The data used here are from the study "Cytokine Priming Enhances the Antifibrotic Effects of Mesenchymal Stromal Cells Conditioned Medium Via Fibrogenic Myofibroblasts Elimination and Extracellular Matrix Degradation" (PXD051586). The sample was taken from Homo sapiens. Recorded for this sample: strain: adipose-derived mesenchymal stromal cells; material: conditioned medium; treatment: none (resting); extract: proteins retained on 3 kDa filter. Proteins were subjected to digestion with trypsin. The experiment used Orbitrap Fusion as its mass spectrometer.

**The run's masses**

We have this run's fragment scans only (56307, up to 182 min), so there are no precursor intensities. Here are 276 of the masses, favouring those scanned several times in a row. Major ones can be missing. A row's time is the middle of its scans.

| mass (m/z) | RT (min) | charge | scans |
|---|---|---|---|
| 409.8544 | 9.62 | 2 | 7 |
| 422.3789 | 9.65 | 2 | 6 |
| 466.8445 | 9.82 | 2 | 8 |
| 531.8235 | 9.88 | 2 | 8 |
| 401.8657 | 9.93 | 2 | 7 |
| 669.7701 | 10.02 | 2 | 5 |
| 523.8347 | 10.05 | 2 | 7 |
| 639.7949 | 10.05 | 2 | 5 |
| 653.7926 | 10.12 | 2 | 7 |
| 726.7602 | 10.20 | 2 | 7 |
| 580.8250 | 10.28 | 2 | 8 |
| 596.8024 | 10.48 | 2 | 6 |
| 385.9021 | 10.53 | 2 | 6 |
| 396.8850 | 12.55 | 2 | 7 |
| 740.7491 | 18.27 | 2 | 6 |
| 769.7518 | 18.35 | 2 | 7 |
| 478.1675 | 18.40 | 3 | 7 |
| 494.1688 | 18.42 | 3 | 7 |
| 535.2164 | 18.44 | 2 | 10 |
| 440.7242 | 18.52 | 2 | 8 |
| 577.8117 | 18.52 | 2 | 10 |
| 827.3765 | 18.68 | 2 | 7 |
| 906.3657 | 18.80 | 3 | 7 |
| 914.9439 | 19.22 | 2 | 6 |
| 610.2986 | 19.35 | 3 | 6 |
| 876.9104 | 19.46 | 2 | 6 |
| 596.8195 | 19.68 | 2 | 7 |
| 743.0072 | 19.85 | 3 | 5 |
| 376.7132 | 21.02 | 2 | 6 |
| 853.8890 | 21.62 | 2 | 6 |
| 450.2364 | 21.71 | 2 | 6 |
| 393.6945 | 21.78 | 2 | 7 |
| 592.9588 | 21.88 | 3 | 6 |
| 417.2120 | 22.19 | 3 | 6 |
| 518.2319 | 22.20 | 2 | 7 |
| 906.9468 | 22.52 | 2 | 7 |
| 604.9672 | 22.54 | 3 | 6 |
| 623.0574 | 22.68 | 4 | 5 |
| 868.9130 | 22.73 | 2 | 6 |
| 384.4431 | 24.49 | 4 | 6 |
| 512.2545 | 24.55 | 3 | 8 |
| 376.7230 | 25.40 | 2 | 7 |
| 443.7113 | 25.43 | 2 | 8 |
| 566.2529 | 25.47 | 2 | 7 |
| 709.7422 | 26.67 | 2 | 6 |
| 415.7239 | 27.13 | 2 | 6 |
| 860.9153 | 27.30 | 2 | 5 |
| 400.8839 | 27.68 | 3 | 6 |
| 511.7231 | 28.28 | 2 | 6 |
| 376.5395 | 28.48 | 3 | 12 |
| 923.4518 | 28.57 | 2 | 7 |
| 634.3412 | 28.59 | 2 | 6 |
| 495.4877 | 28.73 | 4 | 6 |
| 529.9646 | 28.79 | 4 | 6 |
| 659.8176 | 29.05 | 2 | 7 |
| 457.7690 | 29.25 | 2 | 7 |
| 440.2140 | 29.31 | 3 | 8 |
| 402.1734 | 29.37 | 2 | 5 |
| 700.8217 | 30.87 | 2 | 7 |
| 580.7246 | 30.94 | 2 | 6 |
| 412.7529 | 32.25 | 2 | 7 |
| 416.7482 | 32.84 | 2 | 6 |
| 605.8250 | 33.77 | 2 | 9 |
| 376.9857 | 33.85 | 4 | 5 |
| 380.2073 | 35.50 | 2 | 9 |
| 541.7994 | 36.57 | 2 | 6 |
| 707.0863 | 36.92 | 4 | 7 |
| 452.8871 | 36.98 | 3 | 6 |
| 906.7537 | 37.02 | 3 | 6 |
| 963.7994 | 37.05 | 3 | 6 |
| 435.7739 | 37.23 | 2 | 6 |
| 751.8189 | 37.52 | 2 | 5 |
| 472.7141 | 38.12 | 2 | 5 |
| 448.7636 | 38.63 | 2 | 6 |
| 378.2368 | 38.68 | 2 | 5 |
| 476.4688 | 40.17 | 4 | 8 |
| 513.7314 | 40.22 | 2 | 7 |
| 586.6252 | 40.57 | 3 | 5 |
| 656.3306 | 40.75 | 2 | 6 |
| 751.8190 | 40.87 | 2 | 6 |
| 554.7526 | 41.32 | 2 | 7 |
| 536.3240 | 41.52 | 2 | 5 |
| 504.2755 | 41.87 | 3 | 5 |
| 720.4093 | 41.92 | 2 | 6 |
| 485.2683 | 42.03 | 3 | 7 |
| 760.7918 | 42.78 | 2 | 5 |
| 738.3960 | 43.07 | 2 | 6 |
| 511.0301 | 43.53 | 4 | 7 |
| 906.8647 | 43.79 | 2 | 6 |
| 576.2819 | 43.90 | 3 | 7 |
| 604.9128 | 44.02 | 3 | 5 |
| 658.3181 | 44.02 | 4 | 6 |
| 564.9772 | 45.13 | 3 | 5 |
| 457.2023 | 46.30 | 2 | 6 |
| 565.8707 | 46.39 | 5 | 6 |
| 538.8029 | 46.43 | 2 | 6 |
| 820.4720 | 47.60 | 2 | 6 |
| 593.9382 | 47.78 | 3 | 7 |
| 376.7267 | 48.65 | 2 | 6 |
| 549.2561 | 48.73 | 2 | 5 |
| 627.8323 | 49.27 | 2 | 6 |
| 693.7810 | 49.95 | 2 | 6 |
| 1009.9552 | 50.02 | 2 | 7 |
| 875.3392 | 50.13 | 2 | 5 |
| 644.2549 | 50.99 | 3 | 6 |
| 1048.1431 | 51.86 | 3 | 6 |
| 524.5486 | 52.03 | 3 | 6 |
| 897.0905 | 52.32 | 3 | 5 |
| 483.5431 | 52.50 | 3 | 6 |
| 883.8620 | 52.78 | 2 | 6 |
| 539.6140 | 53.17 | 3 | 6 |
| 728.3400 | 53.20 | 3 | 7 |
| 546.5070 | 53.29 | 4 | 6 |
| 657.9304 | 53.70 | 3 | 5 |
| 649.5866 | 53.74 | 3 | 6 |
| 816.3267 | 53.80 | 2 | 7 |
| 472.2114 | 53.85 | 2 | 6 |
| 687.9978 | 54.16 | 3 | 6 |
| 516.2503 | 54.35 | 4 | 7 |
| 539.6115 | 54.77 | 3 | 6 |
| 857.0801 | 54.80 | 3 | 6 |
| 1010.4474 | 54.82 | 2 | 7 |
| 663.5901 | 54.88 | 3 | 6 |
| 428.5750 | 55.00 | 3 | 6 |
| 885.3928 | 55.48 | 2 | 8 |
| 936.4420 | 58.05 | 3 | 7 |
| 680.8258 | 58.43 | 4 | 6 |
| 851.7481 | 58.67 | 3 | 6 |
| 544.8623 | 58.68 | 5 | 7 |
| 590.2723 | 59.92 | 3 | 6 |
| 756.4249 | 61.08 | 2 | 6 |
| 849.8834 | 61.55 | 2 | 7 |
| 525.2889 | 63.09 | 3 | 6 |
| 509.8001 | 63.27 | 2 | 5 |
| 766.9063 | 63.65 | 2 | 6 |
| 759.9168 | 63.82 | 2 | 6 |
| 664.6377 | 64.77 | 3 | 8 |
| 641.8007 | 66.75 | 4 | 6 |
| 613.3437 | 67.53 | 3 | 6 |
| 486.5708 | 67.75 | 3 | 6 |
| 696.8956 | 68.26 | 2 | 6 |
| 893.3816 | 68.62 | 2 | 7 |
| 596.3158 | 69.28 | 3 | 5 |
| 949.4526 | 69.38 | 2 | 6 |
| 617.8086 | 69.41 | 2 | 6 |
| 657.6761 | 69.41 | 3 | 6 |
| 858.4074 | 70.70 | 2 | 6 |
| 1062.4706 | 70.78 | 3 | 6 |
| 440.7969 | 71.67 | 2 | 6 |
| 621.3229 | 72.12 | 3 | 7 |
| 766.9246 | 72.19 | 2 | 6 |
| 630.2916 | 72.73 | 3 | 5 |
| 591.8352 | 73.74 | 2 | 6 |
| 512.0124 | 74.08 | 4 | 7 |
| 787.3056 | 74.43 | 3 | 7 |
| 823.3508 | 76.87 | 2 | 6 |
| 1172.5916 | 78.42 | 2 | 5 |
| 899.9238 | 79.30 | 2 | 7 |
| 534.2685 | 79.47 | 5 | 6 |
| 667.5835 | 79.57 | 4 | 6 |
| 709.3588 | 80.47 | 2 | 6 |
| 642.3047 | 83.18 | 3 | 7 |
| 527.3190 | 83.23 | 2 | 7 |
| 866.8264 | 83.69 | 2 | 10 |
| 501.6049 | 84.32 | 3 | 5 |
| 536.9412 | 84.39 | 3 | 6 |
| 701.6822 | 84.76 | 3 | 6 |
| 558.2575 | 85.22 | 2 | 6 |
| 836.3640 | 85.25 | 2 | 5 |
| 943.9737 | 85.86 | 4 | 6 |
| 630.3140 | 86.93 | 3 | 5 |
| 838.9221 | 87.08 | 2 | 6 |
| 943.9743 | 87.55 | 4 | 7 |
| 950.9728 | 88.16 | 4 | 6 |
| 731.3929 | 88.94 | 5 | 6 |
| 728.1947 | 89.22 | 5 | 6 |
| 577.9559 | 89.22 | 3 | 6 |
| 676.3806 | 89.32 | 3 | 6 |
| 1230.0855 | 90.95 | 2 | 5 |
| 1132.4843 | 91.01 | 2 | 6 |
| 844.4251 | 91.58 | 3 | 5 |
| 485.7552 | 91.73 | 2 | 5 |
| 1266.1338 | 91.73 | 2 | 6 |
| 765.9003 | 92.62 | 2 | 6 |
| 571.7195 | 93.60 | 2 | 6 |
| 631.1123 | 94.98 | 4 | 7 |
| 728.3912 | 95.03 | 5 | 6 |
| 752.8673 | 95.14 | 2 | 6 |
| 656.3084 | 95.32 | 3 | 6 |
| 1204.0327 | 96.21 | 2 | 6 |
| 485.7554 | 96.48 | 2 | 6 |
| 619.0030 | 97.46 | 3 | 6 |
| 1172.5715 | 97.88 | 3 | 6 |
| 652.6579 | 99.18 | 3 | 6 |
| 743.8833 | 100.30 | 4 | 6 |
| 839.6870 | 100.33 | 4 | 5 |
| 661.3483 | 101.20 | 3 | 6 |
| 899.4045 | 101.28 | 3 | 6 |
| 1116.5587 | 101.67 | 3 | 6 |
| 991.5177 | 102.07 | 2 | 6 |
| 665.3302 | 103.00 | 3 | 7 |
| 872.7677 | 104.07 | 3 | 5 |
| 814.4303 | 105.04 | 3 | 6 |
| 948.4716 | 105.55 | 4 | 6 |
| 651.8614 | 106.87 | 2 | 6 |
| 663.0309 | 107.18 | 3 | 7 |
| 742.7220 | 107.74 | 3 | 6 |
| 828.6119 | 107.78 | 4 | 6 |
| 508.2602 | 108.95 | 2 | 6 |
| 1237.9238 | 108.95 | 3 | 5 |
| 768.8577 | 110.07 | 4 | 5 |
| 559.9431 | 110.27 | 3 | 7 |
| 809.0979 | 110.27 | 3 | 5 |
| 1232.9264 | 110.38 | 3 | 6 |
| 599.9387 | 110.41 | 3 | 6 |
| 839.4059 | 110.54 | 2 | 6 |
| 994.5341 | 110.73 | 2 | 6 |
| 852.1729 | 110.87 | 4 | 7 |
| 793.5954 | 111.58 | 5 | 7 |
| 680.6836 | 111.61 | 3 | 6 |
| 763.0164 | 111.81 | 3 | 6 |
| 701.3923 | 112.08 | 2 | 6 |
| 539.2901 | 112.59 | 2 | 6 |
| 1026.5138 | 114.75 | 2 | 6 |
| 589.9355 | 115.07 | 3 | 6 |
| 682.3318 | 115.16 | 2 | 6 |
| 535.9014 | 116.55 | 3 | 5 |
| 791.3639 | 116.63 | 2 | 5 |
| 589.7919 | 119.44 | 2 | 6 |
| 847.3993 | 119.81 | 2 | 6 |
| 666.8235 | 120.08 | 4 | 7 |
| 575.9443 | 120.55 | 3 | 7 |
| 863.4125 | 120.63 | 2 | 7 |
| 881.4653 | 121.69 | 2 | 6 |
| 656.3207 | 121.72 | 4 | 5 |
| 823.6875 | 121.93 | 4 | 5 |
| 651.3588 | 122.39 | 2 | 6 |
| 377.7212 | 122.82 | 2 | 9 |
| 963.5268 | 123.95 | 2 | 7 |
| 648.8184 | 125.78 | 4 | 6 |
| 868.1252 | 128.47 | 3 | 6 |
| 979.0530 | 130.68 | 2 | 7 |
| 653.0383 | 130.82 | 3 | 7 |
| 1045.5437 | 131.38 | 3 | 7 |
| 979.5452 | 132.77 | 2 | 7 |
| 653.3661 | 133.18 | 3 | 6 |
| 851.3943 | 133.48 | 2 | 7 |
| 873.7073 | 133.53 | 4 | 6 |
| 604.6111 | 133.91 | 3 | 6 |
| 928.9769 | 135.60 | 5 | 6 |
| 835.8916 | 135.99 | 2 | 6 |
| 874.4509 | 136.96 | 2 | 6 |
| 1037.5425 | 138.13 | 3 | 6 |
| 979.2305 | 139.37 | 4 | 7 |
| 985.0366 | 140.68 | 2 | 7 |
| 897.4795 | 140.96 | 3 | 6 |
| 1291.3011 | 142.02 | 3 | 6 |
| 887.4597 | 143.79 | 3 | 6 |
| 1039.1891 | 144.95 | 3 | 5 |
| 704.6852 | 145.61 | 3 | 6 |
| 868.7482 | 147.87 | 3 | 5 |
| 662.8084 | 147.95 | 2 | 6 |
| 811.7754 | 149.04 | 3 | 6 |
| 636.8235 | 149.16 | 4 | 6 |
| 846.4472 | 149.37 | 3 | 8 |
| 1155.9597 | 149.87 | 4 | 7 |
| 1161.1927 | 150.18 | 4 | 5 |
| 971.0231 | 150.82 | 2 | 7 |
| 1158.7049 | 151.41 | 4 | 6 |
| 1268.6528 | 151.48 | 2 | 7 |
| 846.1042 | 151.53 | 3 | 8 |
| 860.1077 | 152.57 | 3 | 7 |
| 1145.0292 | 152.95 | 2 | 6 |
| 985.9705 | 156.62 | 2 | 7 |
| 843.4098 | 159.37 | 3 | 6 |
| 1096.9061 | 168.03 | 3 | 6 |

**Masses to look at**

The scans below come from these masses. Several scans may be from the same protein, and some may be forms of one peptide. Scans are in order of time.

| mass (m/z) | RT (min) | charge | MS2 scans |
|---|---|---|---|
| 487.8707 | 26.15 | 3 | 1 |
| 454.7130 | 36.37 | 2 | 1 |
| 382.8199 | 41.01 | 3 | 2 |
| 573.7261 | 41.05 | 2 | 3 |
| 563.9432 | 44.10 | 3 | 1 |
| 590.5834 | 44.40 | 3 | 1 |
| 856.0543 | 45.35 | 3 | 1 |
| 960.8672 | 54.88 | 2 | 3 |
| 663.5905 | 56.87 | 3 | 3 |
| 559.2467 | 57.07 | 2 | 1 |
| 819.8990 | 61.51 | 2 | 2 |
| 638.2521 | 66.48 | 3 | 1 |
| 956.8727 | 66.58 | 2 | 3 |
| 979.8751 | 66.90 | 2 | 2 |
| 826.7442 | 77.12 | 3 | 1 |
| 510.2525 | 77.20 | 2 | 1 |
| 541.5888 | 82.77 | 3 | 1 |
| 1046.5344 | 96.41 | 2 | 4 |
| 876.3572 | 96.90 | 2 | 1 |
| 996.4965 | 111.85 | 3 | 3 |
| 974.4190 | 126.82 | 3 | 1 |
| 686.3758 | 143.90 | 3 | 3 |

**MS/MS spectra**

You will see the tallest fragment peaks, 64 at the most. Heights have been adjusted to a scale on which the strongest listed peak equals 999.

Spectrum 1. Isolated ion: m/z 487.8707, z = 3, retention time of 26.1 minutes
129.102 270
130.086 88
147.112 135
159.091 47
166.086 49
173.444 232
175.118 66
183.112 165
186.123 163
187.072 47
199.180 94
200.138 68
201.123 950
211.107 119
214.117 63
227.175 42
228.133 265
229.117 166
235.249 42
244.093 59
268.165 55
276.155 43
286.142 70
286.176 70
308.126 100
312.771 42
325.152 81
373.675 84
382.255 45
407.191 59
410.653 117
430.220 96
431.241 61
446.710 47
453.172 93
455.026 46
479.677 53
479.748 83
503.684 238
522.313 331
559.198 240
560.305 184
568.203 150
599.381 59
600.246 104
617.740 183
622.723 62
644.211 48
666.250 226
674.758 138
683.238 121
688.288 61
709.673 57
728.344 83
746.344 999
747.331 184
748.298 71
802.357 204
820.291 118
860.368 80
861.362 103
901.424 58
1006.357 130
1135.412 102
Peak labels: 147.112 y1 +K | 308.126 y2 +C(+58.01) | 407.191 y3 +V | 683.238 y5 +C(+58.01)D | 820.291 y6 +H | 410.653 y6++ | 1006.357 y8 +GE | 503.684 y8++ | 1135.412 y9 +E | 568.203 y9++ | 617.740 y10++ +V | 674.758 y11++ +N | 228.133 b2 +LN | 129.102 y1-H2O | 130.086 y1-NH3 | 559.198 y9-H2O++ | 666.250 y11-NH3++ | 211.107 b2-NH3 | 200.138 a2 | 453.172 internal EGEH
First choice: LNVEGEHC(+58.01)DVC(+58.01)K
Confidence: 99%
Alternative assignments: none close

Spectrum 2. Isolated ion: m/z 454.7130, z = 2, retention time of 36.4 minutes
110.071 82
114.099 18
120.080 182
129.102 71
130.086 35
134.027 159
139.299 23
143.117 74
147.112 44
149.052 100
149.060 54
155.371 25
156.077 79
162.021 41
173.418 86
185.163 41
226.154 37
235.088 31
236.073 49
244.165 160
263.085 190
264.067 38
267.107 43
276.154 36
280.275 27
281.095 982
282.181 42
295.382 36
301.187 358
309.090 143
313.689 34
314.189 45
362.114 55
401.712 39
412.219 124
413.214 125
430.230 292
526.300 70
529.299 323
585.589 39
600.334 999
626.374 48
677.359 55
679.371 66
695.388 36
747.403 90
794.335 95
Peak labels: 147.112 y1 +K | 244.165 y2 +P | 301.187 y3 +G | 430.230 y4 +E | 529.299 y5 +V | 600.334 y6 +A | 747.403 y7 +F | 309.090 b2 +C(+58.01)F | 129.102 y1-H2O | 130.086 y1-NH3 | 226.154 y2-H2O | 412.219 y4-H2O | 362.114 b3-H2O | 134.027 a1 | 281.095 a2 | 120.080 imm. F
First choice: C(+58.01)FAVEGPK
Confidence: 99%
Alternative assignments: none close

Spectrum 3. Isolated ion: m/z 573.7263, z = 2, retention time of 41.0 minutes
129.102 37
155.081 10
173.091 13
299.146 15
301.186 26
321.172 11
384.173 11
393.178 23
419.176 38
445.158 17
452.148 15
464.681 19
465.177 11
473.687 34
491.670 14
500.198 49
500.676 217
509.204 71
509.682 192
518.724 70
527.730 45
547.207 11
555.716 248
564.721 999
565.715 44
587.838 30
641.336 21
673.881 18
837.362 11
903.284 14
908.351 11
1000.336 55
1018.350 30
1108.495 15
Peak labels: nothing assigned
First choice: no peptide assigned

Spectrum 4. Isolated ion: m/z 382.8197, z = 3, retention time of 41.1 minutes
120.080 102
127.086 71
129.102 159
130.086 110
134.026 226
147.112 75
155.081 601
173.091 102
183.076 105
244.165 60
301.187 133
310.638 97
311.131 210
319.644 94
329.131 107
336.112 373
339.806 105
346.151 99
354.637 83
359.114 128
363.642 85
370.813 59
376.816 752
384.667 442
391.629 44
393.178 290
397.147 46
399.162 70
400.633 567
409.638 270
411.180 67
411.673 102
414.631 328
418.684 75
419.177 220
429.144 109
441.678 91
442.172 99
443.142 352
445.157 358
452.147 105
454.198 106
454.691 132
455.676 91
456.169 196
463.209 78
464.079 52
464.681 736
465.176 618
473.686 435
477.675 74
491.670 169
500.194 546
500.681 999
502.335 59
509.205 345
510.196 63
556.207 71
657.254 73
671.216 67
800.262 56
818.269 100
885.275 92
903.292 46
Relative to scan 2, the neutral mass is about 238.03 Da heavier. The peaks in common include scan 2's y1, y2 and y3.
Peak labels: 147.112 y1 +K | 244.165 y2 +P | 301.187 y3 +G | 319.644 y6++ +AVE(+37.95) | 393.178 y7++ +F | 473.686 y8++ +C(+58.01) | 509.205 y9++ +A | 339.806 y9+++ | 903.292 b8 | 129.102 y1-H2O | 130.086 y1-NH3 | 310.638 y6-H2O++ | 311.131 y6-NH3++ | 384.667 y7-NH3++ | 464.681 y8-H2O++ | 465.176 y8-NH3++ | 500.194 y9-H2O++ | 183.076 b2-H2O | 885.275 b8-H2O | 173.091 a2 | 376.816 parent-H2O+++ | 127.086 internal GP-CO | 155.081 internal GP | 120.080 imm. F
First choice: EAC(+58.01)FAVEGPK and a calcium ion in place of two protons (+37.947 Da), position not fixed by the fragments
Confidence: 90%
Alternative assignments: none close

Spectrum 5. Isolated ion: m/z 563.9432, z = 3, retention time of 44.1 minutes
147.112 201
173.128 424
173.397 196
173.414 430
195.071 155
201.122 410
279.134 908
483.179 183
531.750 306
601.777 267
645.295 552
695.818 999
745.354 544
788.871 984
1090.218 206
Peak labels: 279.134 y2 +PY | 601.777 y10++ | 645.295 y11++ +S | 695.818 y12++ +T | 745.354 y13++ +V | 788.871 y14++ +S | 201.122 b2 +LS | 173.128 a2
First choice: LSVTSTC(+58.01)GLHKPEPY
Confidence: 90%
Alternative assignments: none close

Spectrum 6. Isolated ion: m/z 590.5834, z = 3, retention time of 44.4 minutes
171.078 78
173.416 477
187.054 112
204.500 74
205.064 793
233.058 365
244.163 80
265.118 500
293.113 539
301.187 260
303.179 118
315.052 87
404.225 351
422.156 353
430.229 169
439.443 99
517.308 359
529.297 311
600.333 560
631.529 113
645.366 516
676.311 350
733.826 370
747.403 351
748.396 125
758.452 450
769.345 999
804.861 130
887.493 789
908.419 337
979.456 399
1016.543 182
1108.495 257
Compared with scan 2, the neutral mass is about 861.32 Da heavier. Recurring here: scan 2's y2, y3, y4, y5, y6 and y7.
Peak labels: 244.163 y2 +PK | 301.187 y3 +G | 430.229 y4 +E | 529.297 y5 +V | 600.333 y6 +A | 747.403 y7 +F | 908.419 y8 +C(+58.01) | 979.456 y9 +A | 1108.495 y10 +E | 676.311 y12++ +DK | 733.826 y13++ +D | 769.345 y14++ +A | 804.861 y15++ +A | 233.058 b2 +C(+58.01)A | 205.064 a2
First choice: C(+58.01)AADDKEAC(+58.01)FAVEGPK
Confidence: 99%
Alternative assignments: none close

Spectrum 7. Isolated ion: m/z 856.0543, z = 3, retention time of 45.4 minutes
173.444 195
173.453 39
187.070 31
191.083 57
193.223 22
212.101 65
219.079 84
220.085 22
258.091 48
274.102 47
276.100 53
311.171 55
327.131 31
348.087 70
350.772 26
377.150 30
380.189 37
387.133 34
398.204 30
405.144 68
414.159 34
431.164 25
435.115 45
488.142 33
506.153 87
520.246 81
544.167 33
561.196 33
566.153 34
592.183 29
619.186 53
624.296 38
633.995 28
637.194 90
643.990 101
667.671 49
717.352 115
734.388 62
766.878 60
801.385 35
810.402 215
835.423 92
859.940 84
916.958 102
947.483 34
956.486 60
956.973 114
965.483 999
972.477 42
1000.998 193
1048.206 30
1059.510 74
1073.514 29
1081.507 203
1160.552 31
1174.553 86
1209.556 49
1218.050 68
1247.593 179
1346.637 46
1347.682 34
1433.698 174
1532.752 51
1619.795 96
Peak labels: 520.246 y6 | 734.388 y8 +TI | 835.423 y9 +T | 972.477 y10 +H | 1059.510 y11 +S | 1160.552 y12 +T | 1247.593 y13 +S | 624.296 y13++ | 1433.698 y15 +SV | 717.352 y15++ | 1532.752 y16 +V | 766.878 y16++ | 1619.795 y17 +S | 810.402 y17++ | 859.940 y18++ +V | 916.958 y19++ +N | 965.483 y20++ +P | 1000.998 y21++ +A | 1081.507 y22++ +C(+58.01) | 1174.553 y24++ +GE | 1218.050 y25++ +S | 219.079 b2 +MS | 276.100 b3 +G | 405.144 b4 +E | 566.153 b5 +C(+58.01) | 637.194 b6 +A | 801.385 y17-H2O++ | 956.486 y20-H2O++ | 956.973 y20-NH3++ | 1209.556 y25-NH3++ | 258.091 b3-H2O | 387.133 b4-H2O | 619.186 b6-H2O | 191.083 a2 | 377.150 a4 | 187.070 internal GE | 212.101 internal PN | 274.102 internal SGE | 311.171 internal PNV | 348.087 internal GEC(+58.01) | 398.204 internal PNVS | 435.115 internal SGEC(+58.01) | 220.085 b2 iso1
First choice: MSGEC(+58.01)APNVSVSVSTSHTTISGGGSR
Confidence: 99%
Alternative assignments: none close

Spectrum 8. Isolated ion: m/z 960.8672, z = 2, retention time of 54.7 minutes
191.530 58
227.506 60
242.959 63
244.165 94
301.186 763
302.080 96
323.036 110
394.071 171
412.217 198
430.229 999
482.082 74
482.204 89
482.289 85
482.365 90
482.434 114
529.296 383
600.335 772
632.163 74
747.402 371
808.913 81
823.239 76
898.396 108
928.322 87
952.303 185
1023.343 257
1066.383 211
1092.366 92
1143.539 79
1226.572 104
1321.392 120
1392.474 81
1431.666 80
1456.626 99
Relative to scan 6, this peptide measures about 150.99 Da heavier. The peaks in common include that scan's y2, y3, y4, y5, y6 and y7.
Peak labels: 244.165 y2 +PK | 301.186 y3 +G | 430.229 y4 +E | 529.296 y5 +V | 600.335 y6 +A | 747.402 y7 +F | 898.396 y8 +C(+47.98) | 1226.572 y11 +KEA | 1456.626 y13 +DD | 323.036 b2 +C(+58.01)C(+58.01) | 394.071 b3 +A | 952.303 b8 | 1023.343 b9 +A | 1321.392 b11 +C(+47.98)F | 412.217 y4-H2O
First choice: C(+58.01)C(+58.01)AADDKEAC(+47.98)FAVEGPK
Confidence: 90%
Alternative assignments: none close

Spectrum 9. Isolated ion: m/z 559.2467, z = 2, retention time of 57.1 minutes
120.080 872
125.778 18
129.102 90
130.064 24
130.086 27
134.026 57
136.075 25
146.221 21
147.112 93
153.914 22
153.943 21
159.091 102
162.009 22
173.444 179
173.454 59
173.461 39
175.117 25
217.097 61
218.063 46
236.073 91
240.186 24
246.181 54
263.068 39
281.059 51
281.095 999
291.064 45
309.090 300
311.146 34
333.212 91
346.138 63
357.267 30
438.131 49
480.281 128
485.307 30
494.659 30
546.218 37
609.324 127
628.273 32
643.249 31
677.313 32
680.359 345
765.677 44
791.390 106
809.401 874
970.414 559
Peak labels: 147.112 y1 +K | 246.181 y2 +V | 333.212 y3 +S | 480.281 y4 +F | 609.324 y5 +E | 680.359 y6 +A | 809.401 y7 +E | 970.414 y8 +C(+58.01) | 309.090 b2 +FC(+58.01) | 438.131 b3 +E | 129.102 y1-H2O | 130.086 y1-NH3 | 791.390 y7-H2O | 281.095 a2 | 263.068 internal C(+58.01)E-CO | 291.064 internal C(+58.01)E | 120.080 imm. F
First choice: FC(+58.01)EAEFSVK
Confidence: 99%
Alternative assignments: none close

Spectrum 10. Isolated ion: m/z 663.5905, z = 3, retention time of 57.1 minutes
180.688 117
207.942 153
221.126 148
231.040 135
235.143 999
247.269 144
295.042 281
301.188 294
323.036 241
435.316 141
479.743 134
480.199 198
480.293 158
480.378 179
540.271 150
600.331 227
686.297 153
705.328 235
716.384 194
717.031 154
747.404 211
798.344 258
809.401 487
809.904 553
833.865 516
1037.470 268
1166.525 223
Peak labels: nothing assigned
First choice: unidentified

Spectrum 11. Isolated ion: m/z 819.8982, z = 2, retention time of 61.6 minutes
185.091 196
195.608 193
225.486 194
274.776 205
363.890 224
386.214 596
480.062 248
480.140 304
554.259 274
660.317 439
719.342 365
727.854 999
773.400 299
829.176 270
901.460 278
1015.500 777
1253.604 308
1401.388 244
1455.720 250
Peak labels: 386.214 y3 +PNR | 660.317 y5 +C(+58.01)L | 773.400 y6 +I | 901.460 y7 +Q | 1015.500 y8 +N | 727.854 y12++ | 185.091 b2 +PS | 1253.604 b11 | 719.342 y12-NH3++ | 554.259 internal PDNLN
First choice: PSPDNLNQIC(+58.01)LPNR
Confidence: 90%
Alternative assignments: none close

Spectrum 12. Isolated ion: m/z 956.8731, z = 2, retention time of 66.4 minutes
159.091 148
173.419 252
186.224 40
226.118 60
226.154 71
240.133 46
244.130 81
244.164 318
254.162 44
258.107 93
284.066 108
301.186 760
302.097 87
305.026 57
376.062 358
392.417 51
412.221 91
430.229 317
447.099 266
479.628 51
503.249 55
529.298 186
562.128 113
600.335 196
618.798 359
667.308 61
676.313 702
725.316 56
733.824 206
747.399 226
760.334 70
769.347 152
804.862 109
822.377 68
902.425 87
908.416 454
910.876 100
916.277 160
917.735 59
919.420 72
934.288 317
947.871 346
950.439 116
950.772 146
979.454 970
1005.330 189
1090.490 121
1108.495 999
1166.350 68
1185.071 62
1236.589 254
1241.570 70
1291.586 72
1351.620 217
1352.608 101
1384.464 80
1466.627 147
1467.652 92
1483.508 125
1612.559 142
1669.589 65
Peak labels: nothing assigned
First choice: unknown

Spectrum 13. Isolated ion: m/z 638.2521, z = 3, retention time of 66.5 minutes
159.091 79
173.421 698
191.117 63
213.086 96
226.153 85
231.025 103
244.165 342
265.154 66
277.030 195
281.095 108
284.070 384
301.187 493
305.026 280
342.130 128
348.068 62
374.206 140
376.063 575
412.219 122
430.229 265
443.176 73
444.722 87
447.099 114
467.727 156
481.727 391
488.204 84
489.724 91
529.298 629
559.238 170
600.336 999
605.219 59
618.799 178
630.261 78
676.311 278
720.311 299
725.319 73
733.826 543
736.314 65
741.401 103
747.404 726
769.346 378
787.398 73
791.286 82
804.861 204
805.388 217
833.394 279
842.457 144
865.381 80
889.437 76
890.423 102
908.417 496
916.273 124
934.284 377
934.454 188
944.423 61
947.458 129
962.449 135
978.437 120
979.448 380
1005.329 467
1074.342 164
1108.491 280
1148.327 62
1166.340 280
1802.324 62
Peak labels: nothing assigned
First choice: no peptide assigned

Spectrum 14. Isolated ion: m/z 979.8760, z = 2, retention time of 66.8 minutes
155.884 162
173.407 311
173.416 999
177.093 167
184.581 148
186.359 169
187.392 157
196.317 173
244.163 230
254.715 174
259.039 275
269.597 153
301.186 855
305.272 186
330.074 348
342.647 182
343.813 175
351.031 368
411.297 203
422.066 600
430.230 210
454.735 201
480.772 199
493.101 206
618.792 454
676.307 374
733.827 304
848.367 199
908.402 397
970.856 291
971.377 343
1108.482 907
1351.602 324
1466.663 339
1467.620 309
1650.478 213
Compared with scan 8, the neutral mass is about 38.02 Da heavier. Recurring here: scan 8's y2, y3 and y4.
Peak labels: 244.163 y2 +PK | 301.186 y3 +G | 430.230 y4 +E | 908.402 y8 | 1108.482 y10 +EA | 618.792 y11++ +K | 1351.602 y12 +D | 676.307 y12++ | 1466.663 y13 +D | 733.827 y13++ | 351.031 b2 +(+27.99)-C(+58.01)C(+58.01) | 422.066 b3 +A | 493.101 b4 +A | 970.856 parent-H2O++ | 971.377 parent-NH3++
First choice: (+27.99)-C(+58.01)C(+58.01)AADDKEAC(+58.01)FAVEGPK
Confidence: 90%
Alternative assignments: none close

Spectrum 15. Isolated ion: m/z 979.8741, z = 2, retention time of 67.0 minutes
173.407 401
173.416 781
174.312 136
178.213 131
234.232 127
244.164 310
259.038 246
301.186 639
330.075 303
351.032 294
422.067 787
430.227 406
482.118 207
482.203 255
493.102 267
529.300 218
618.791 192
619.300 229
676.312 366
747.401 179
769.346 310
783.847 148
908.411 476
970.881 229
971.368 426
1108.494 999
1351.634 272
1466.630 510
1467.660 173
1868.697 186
The same precursor as scan 14 and at about the same time. The peaks in common include that scan's b4, y2, y3, y4, y8, y10, y11++ and y12++.
Peak labels: 244.164 y2 +PK | 301.186 y3 +G | 430.227 y4 +E | 529.300 y5 +V | 747.401 y7 +FA | 908.411 y8 +C(+58.01) | 1108.494 y10 +EA | 618.791 y11++ +K | 1351.634 y12 +D | 676.312 y12++ | 1466.630 y13 +D | 769.346 y14++ +A | 351.032 b2 +(+27.99)-C(+58.01)C(+58.01) | 422.067 b3 +A | 493.102 b4 +A | 970.881 parent-H2O++ | 971.368 parent-NH3++
First choice: (+27.99)-C(+58.01)C(+58.01)AADDKEAC(+58.01)FAVEGPK
Confidence: 90%
Alternative assignments: none close

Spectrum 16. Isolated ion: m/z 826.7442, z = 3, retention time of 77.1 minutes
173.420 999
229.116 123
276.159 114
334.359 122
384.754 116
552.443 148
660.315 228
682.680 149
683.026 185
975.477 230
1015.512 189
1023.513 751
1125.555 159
Peak labels: 660.315 y5 | 1015.512 y8 +NQI | 1023.513 y18++ | 1125.555 y20++ +GF | 229.116 b2 +LD
First choice: LDGFPPGRPSPDNLNQIC(+58.01)LPNR
Confidence: 60%
Alternative assignments: none close

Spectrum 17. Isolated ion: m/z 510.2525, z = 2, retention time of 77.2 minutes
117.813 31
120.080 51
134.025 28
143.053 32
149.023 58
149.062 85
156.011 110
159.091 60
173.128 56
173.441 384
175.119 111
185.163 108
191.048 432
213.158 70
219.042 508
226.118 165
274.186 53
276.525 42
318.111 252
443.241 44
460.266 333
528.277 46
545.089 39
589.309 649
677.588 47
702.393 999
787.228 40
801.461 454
Peak labels: 175.119 y1 +R | 274.186 y2 +V | 460.266 y3 +W | 589.309 y4 +E | 702.393 y5 +L | 801.461 y6 +V | 219.042 b2 +GC(+58.01) | 318.111 b3 +V | 443.241 y3-NH3 | 191.048 a2 | 185.163 internal VL-CO | 213.158 internal VL | 528.277 internal VLEW | 159.091 imm. W
First choice: GC(+58.01)VLEWVR
Confidence: 99%
Alternative assignments: none close

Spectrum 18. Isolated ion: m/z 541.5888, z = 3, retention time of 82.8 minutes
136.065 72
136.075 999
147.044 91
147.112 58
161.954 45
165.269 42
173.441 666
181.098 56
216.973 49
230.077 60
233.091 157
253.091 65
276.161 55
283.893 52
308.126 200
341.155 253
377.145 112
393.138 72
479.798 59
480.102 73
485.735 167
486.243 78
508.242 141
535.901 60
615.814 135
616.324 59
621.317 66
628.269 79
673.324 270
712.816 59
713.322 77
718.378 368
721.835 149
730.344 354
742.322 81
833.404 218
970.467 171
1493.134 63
Peak labels: 147.112 y1 +K | 308.126 y2 +C(+58.01) | 508.242 y4 +SL | 718.378 y6 +PL | 833.404 y7 +D | 970.467 y8 +H | 485.735 y8++ | 615.814 y10++ +FL | 673.324 y11++ +D | 730.344 y12++ +N | 393.138 b3 +YND | 721.835 y12-NH3++ | 230.077 internal ND | 253.091 internal HD | 377.145 internal NDF | 136.075 imm. Y
First choice: YNDFLHDPLSLC(+58.01)K
Confidence: 99%
Alternative assignments: none close

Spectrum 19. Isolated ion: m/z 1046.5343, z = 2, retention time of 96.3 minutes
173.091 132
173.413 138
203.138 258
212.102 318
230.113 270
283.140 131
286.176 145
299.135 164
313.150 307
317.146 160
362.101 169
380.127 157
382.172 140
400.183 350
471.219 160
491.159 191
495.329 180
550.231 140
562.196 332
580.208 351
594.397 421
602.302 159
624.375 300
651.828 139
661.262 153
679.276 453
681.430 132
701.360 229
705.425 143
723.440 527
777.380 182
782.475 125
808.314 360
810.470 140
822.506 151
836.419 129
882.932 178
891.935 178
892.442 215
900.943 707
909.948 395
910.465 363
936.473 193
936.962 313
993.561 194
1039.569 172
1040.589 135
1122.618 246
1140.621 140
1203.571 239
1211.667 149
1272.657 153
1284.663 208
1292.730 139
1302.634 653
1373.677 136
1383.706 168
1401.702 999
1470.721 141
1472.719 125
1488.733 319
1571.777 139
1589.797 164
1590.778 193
Peak labels: 203.138 y2 +LA | 362.101 b3 +EAC(+58.01) | 580.208 b5 +FA | 679.276 b6 +V | 808.314 b7 +E | 1203.571 b11 | 1302.634 b12 +V | 651.828 b12++ | 1401.702 b13 +V | 701.360 b13++ | 1488.733 b14 +S | 1589.797 b15 +T | 909.948 b17++ +QT | 491.159 b4-H2O | 562.196 b5-H2O | 661.262 b6-H2O | 1383.706 b13-H2O | 1470.721 b14-H2O | 1571.777 b15-H2O | 900.943 b17-H2O++ | 936.473 b18-H2O++ | 936.962 b18-NH3++ | 173.091 a2 | 212.102 internal TQ-H2O | 230.113 internal TQ | 286.176 internal VVS | 299.135 internal STQ-H2O | 317.146 internal STQ | 380.127 internal AC(+58.01)F
First choice: EAC(+58.01)FAVEGPKLVVSTQTALA
Confidence: 99%
Alternative assignments: none close

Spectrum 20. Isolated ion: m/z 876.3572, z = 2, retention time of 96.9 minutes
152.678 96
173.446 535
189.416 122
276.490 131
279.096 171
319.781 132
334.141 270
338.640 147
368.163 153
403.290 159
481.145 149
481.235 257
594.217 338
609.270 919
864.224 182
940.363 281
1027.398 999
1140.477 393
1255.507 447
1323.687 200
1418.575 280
Peak labels: 609.270 y5 | 940.363 y8 +SED | 1027.398 y9 +S | 1140.477 y10 +L | 1255.507 y11 +D | 1418.575 y12 +Y | 334.141 b3 +EGF | 594.217 b5-H2O | 279.096 internal YD
First choice: EGFYDLSSEDPFGC(+58.01)K
Confidence: 90%
Alternative assignments: none close

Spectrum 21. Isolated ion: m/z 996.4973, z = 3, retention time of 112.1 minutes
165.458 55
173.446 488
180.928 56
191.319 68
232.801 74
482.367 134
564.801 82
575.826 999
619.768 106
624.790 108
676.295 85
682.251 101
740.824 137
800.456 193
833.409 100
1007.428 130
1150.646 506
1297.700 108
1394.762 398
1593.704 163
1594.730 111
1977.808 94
Peak labels: 800.456 y7 | 1150.646 y11 | 575.826 y11++ | 1297.700 y12 +F | 1394.762 y13 +P | 682.251 b6 | 1007.428 b9 +PDI | 619.768 b12++ +SSG | 676.295 b13++ +L | 740.824 b14++ +E | 1593.704 b15 +L
First choice: AC(+58.01)PSHQPDISSGLELPFPPGVPTLDNIK
Confidence: 90%
Alternative assignments: none close

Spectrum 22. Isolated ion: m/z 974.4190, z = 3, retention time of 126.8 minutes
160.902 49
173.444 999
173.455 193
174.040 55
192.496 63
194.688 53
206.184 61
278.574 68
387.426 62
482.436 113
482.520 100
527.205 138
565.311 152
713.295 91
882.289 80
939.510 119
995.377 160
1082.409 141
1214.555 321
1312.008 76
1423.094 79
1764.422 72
Peak labels: 565.311 y4 | 939.510 y7 +FNI | 1214.555 y9 +NC(+58.01) | 882.289 b7 | 995.377 b8 +L | 1082.409 b9 +S | 527.205 internal PGDEQ
First choice: DPALC(+58.01)C(+58.01)YLSPGDEQVNC(+58.01)FNINYLR
Confidence: 90%
Alternative assignments: none close

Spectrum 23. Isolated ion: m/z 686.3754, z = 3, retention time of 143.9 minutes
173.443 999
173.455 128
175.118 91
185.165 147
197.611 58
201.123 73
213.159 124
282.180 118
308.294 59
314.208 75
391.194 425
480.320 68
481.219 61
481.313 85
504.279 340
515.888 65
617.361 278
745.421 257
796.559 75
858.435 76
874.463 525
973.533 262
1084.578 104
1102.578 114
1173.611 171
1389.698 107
Peak labels: 175.118 y1 +R | 391.194 y3 +SE | 504.279 y4 +L | 617.361 y5 +L | 745.421 y6 +Q | 874.463 y7 +E | 973.533 y8 +V | 1102.578 y9 +E | 1173.611 y10 +A | 1389.698 y12 +SE | 213.159 b2 +IV | 1084.578 b11 | 282.180 b3-H2O | 185.165 a2 | 201.123 internal SL | 314.208 internal SLL
First choice: IVSLLAASEAEVEQLLSER
Confidence: 99%
Alternative assignments: none close

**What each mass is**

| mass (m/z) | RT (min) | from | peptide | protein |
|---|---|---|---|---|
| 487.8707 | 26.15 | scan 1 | LNVEGEHC(+58.01)DVC(+58.01)K | LAMB1 |
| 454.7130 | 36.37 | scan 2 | C(+58.01)FAVEGPK | ALB of Bos taurus, a contaminant |
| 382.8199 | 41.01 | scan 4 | EAC(+58.01)FAVEGPK with a calcium ion in place of two protons (+37.947 Da); the site is not settled | ALB of Bos taurus, a contaminant |
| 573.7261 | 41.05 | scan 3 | unlabelled | - |
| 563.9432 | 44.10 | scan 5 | LSVTSTC(+58.01)GLHKPEPY | LAMB1 |
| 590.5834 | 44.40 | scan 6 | C(+58.01)AADDKEAC(+58.01)FAVEGPK | ALB of Bos taurus, a contaminant |
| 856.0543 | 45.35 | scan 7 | MSGEC(+58.01)APNVSVSVSTSHTTISGGGSR | KRT1 (or a close relative), a contaminant |
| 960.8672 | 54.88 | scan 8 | C(+58.01)C(+58.01)AADDKEAC(+47.98)FAVEGPK | ALB of Bos taurus, a contaminant |
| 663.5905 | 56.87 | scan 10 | unlabelled | - |
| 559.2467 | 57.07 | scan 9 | FC(+58.01)EAEFSVK | ECM1 |
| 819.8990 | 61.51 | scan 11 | PSPDNLNQIC(+58.01)LPNR | ECM1 |
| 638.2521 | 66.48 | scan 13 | unlabelled | - |
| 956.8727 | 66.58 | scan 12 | unlabelled | - |
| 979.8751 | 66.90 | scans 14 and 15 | (+27.99)-C(+58.01)C(+58.01)AADDKEAC(+58.01)FAVEGPK | ALB of Bos taurus, a contaminant |
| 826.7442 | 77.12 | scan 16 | LDGFPPGRPSPDNLNQIC(+58.01)LPNR (uncertain) | ECM1, if the peptide is right |
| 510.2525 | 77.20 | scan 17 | GC(+58.01)VLEWVR | PLBD2 |
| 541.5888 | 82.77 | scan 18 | YNDFLHDPLSLC(+58.01)K | PLBD2 |
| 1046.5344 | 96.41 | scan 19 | EAC(+58.01)FAVEGPKLVVSTQTALA | ALB of Bos taurus, a contaminant |
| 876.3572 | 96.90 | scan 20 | EGFYDLSSEDPFGC(+58.01)K | LAMB1 |
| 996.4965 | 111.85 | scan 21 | AC(+58.01)PSHQPDISSGLELPFPPGVPTLDNIK | ECM1 |
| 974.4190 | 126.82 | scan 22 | DPALC(+58.01)C(+58.01)YLSPGDEQVNC(+58.01)FNINYLR | ECM1 |
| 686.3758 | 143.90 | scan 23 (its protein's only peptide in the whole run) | IVSLLAASEAEVEQLLSER | LGMN (rests on one peptide) |

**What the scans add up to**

- Scans 1, 5 and 20: 3 peptides of Laminin subunit beta-1 (LAMB1, P07942). These scans cover residues 50-64 and 430-456 of its 1786 residues.
- Scans 2, 4, 6, 8, 14, 15 and 19: 5 peptides of Albumin (ALB, P02769, Bos taurus), a common contaminant. These scans cover residues 581-607 of its 607 residues.
- Scans 9, 11, 21 and 22: 4 peptides of Extracellular matrix protein 1 (ECM1, Q16610). These scans cover residues 172-185, 244-252, 283-310 and 482-505 of its 540 residues. Scan 16 may belong here too.
- Scans 17 and 18: 2 peptides of Putative phospholipase B-like 2 (PLBD2, Q8NHP8). These scans cover residues 341-348 and 481-493 of its 589 residues.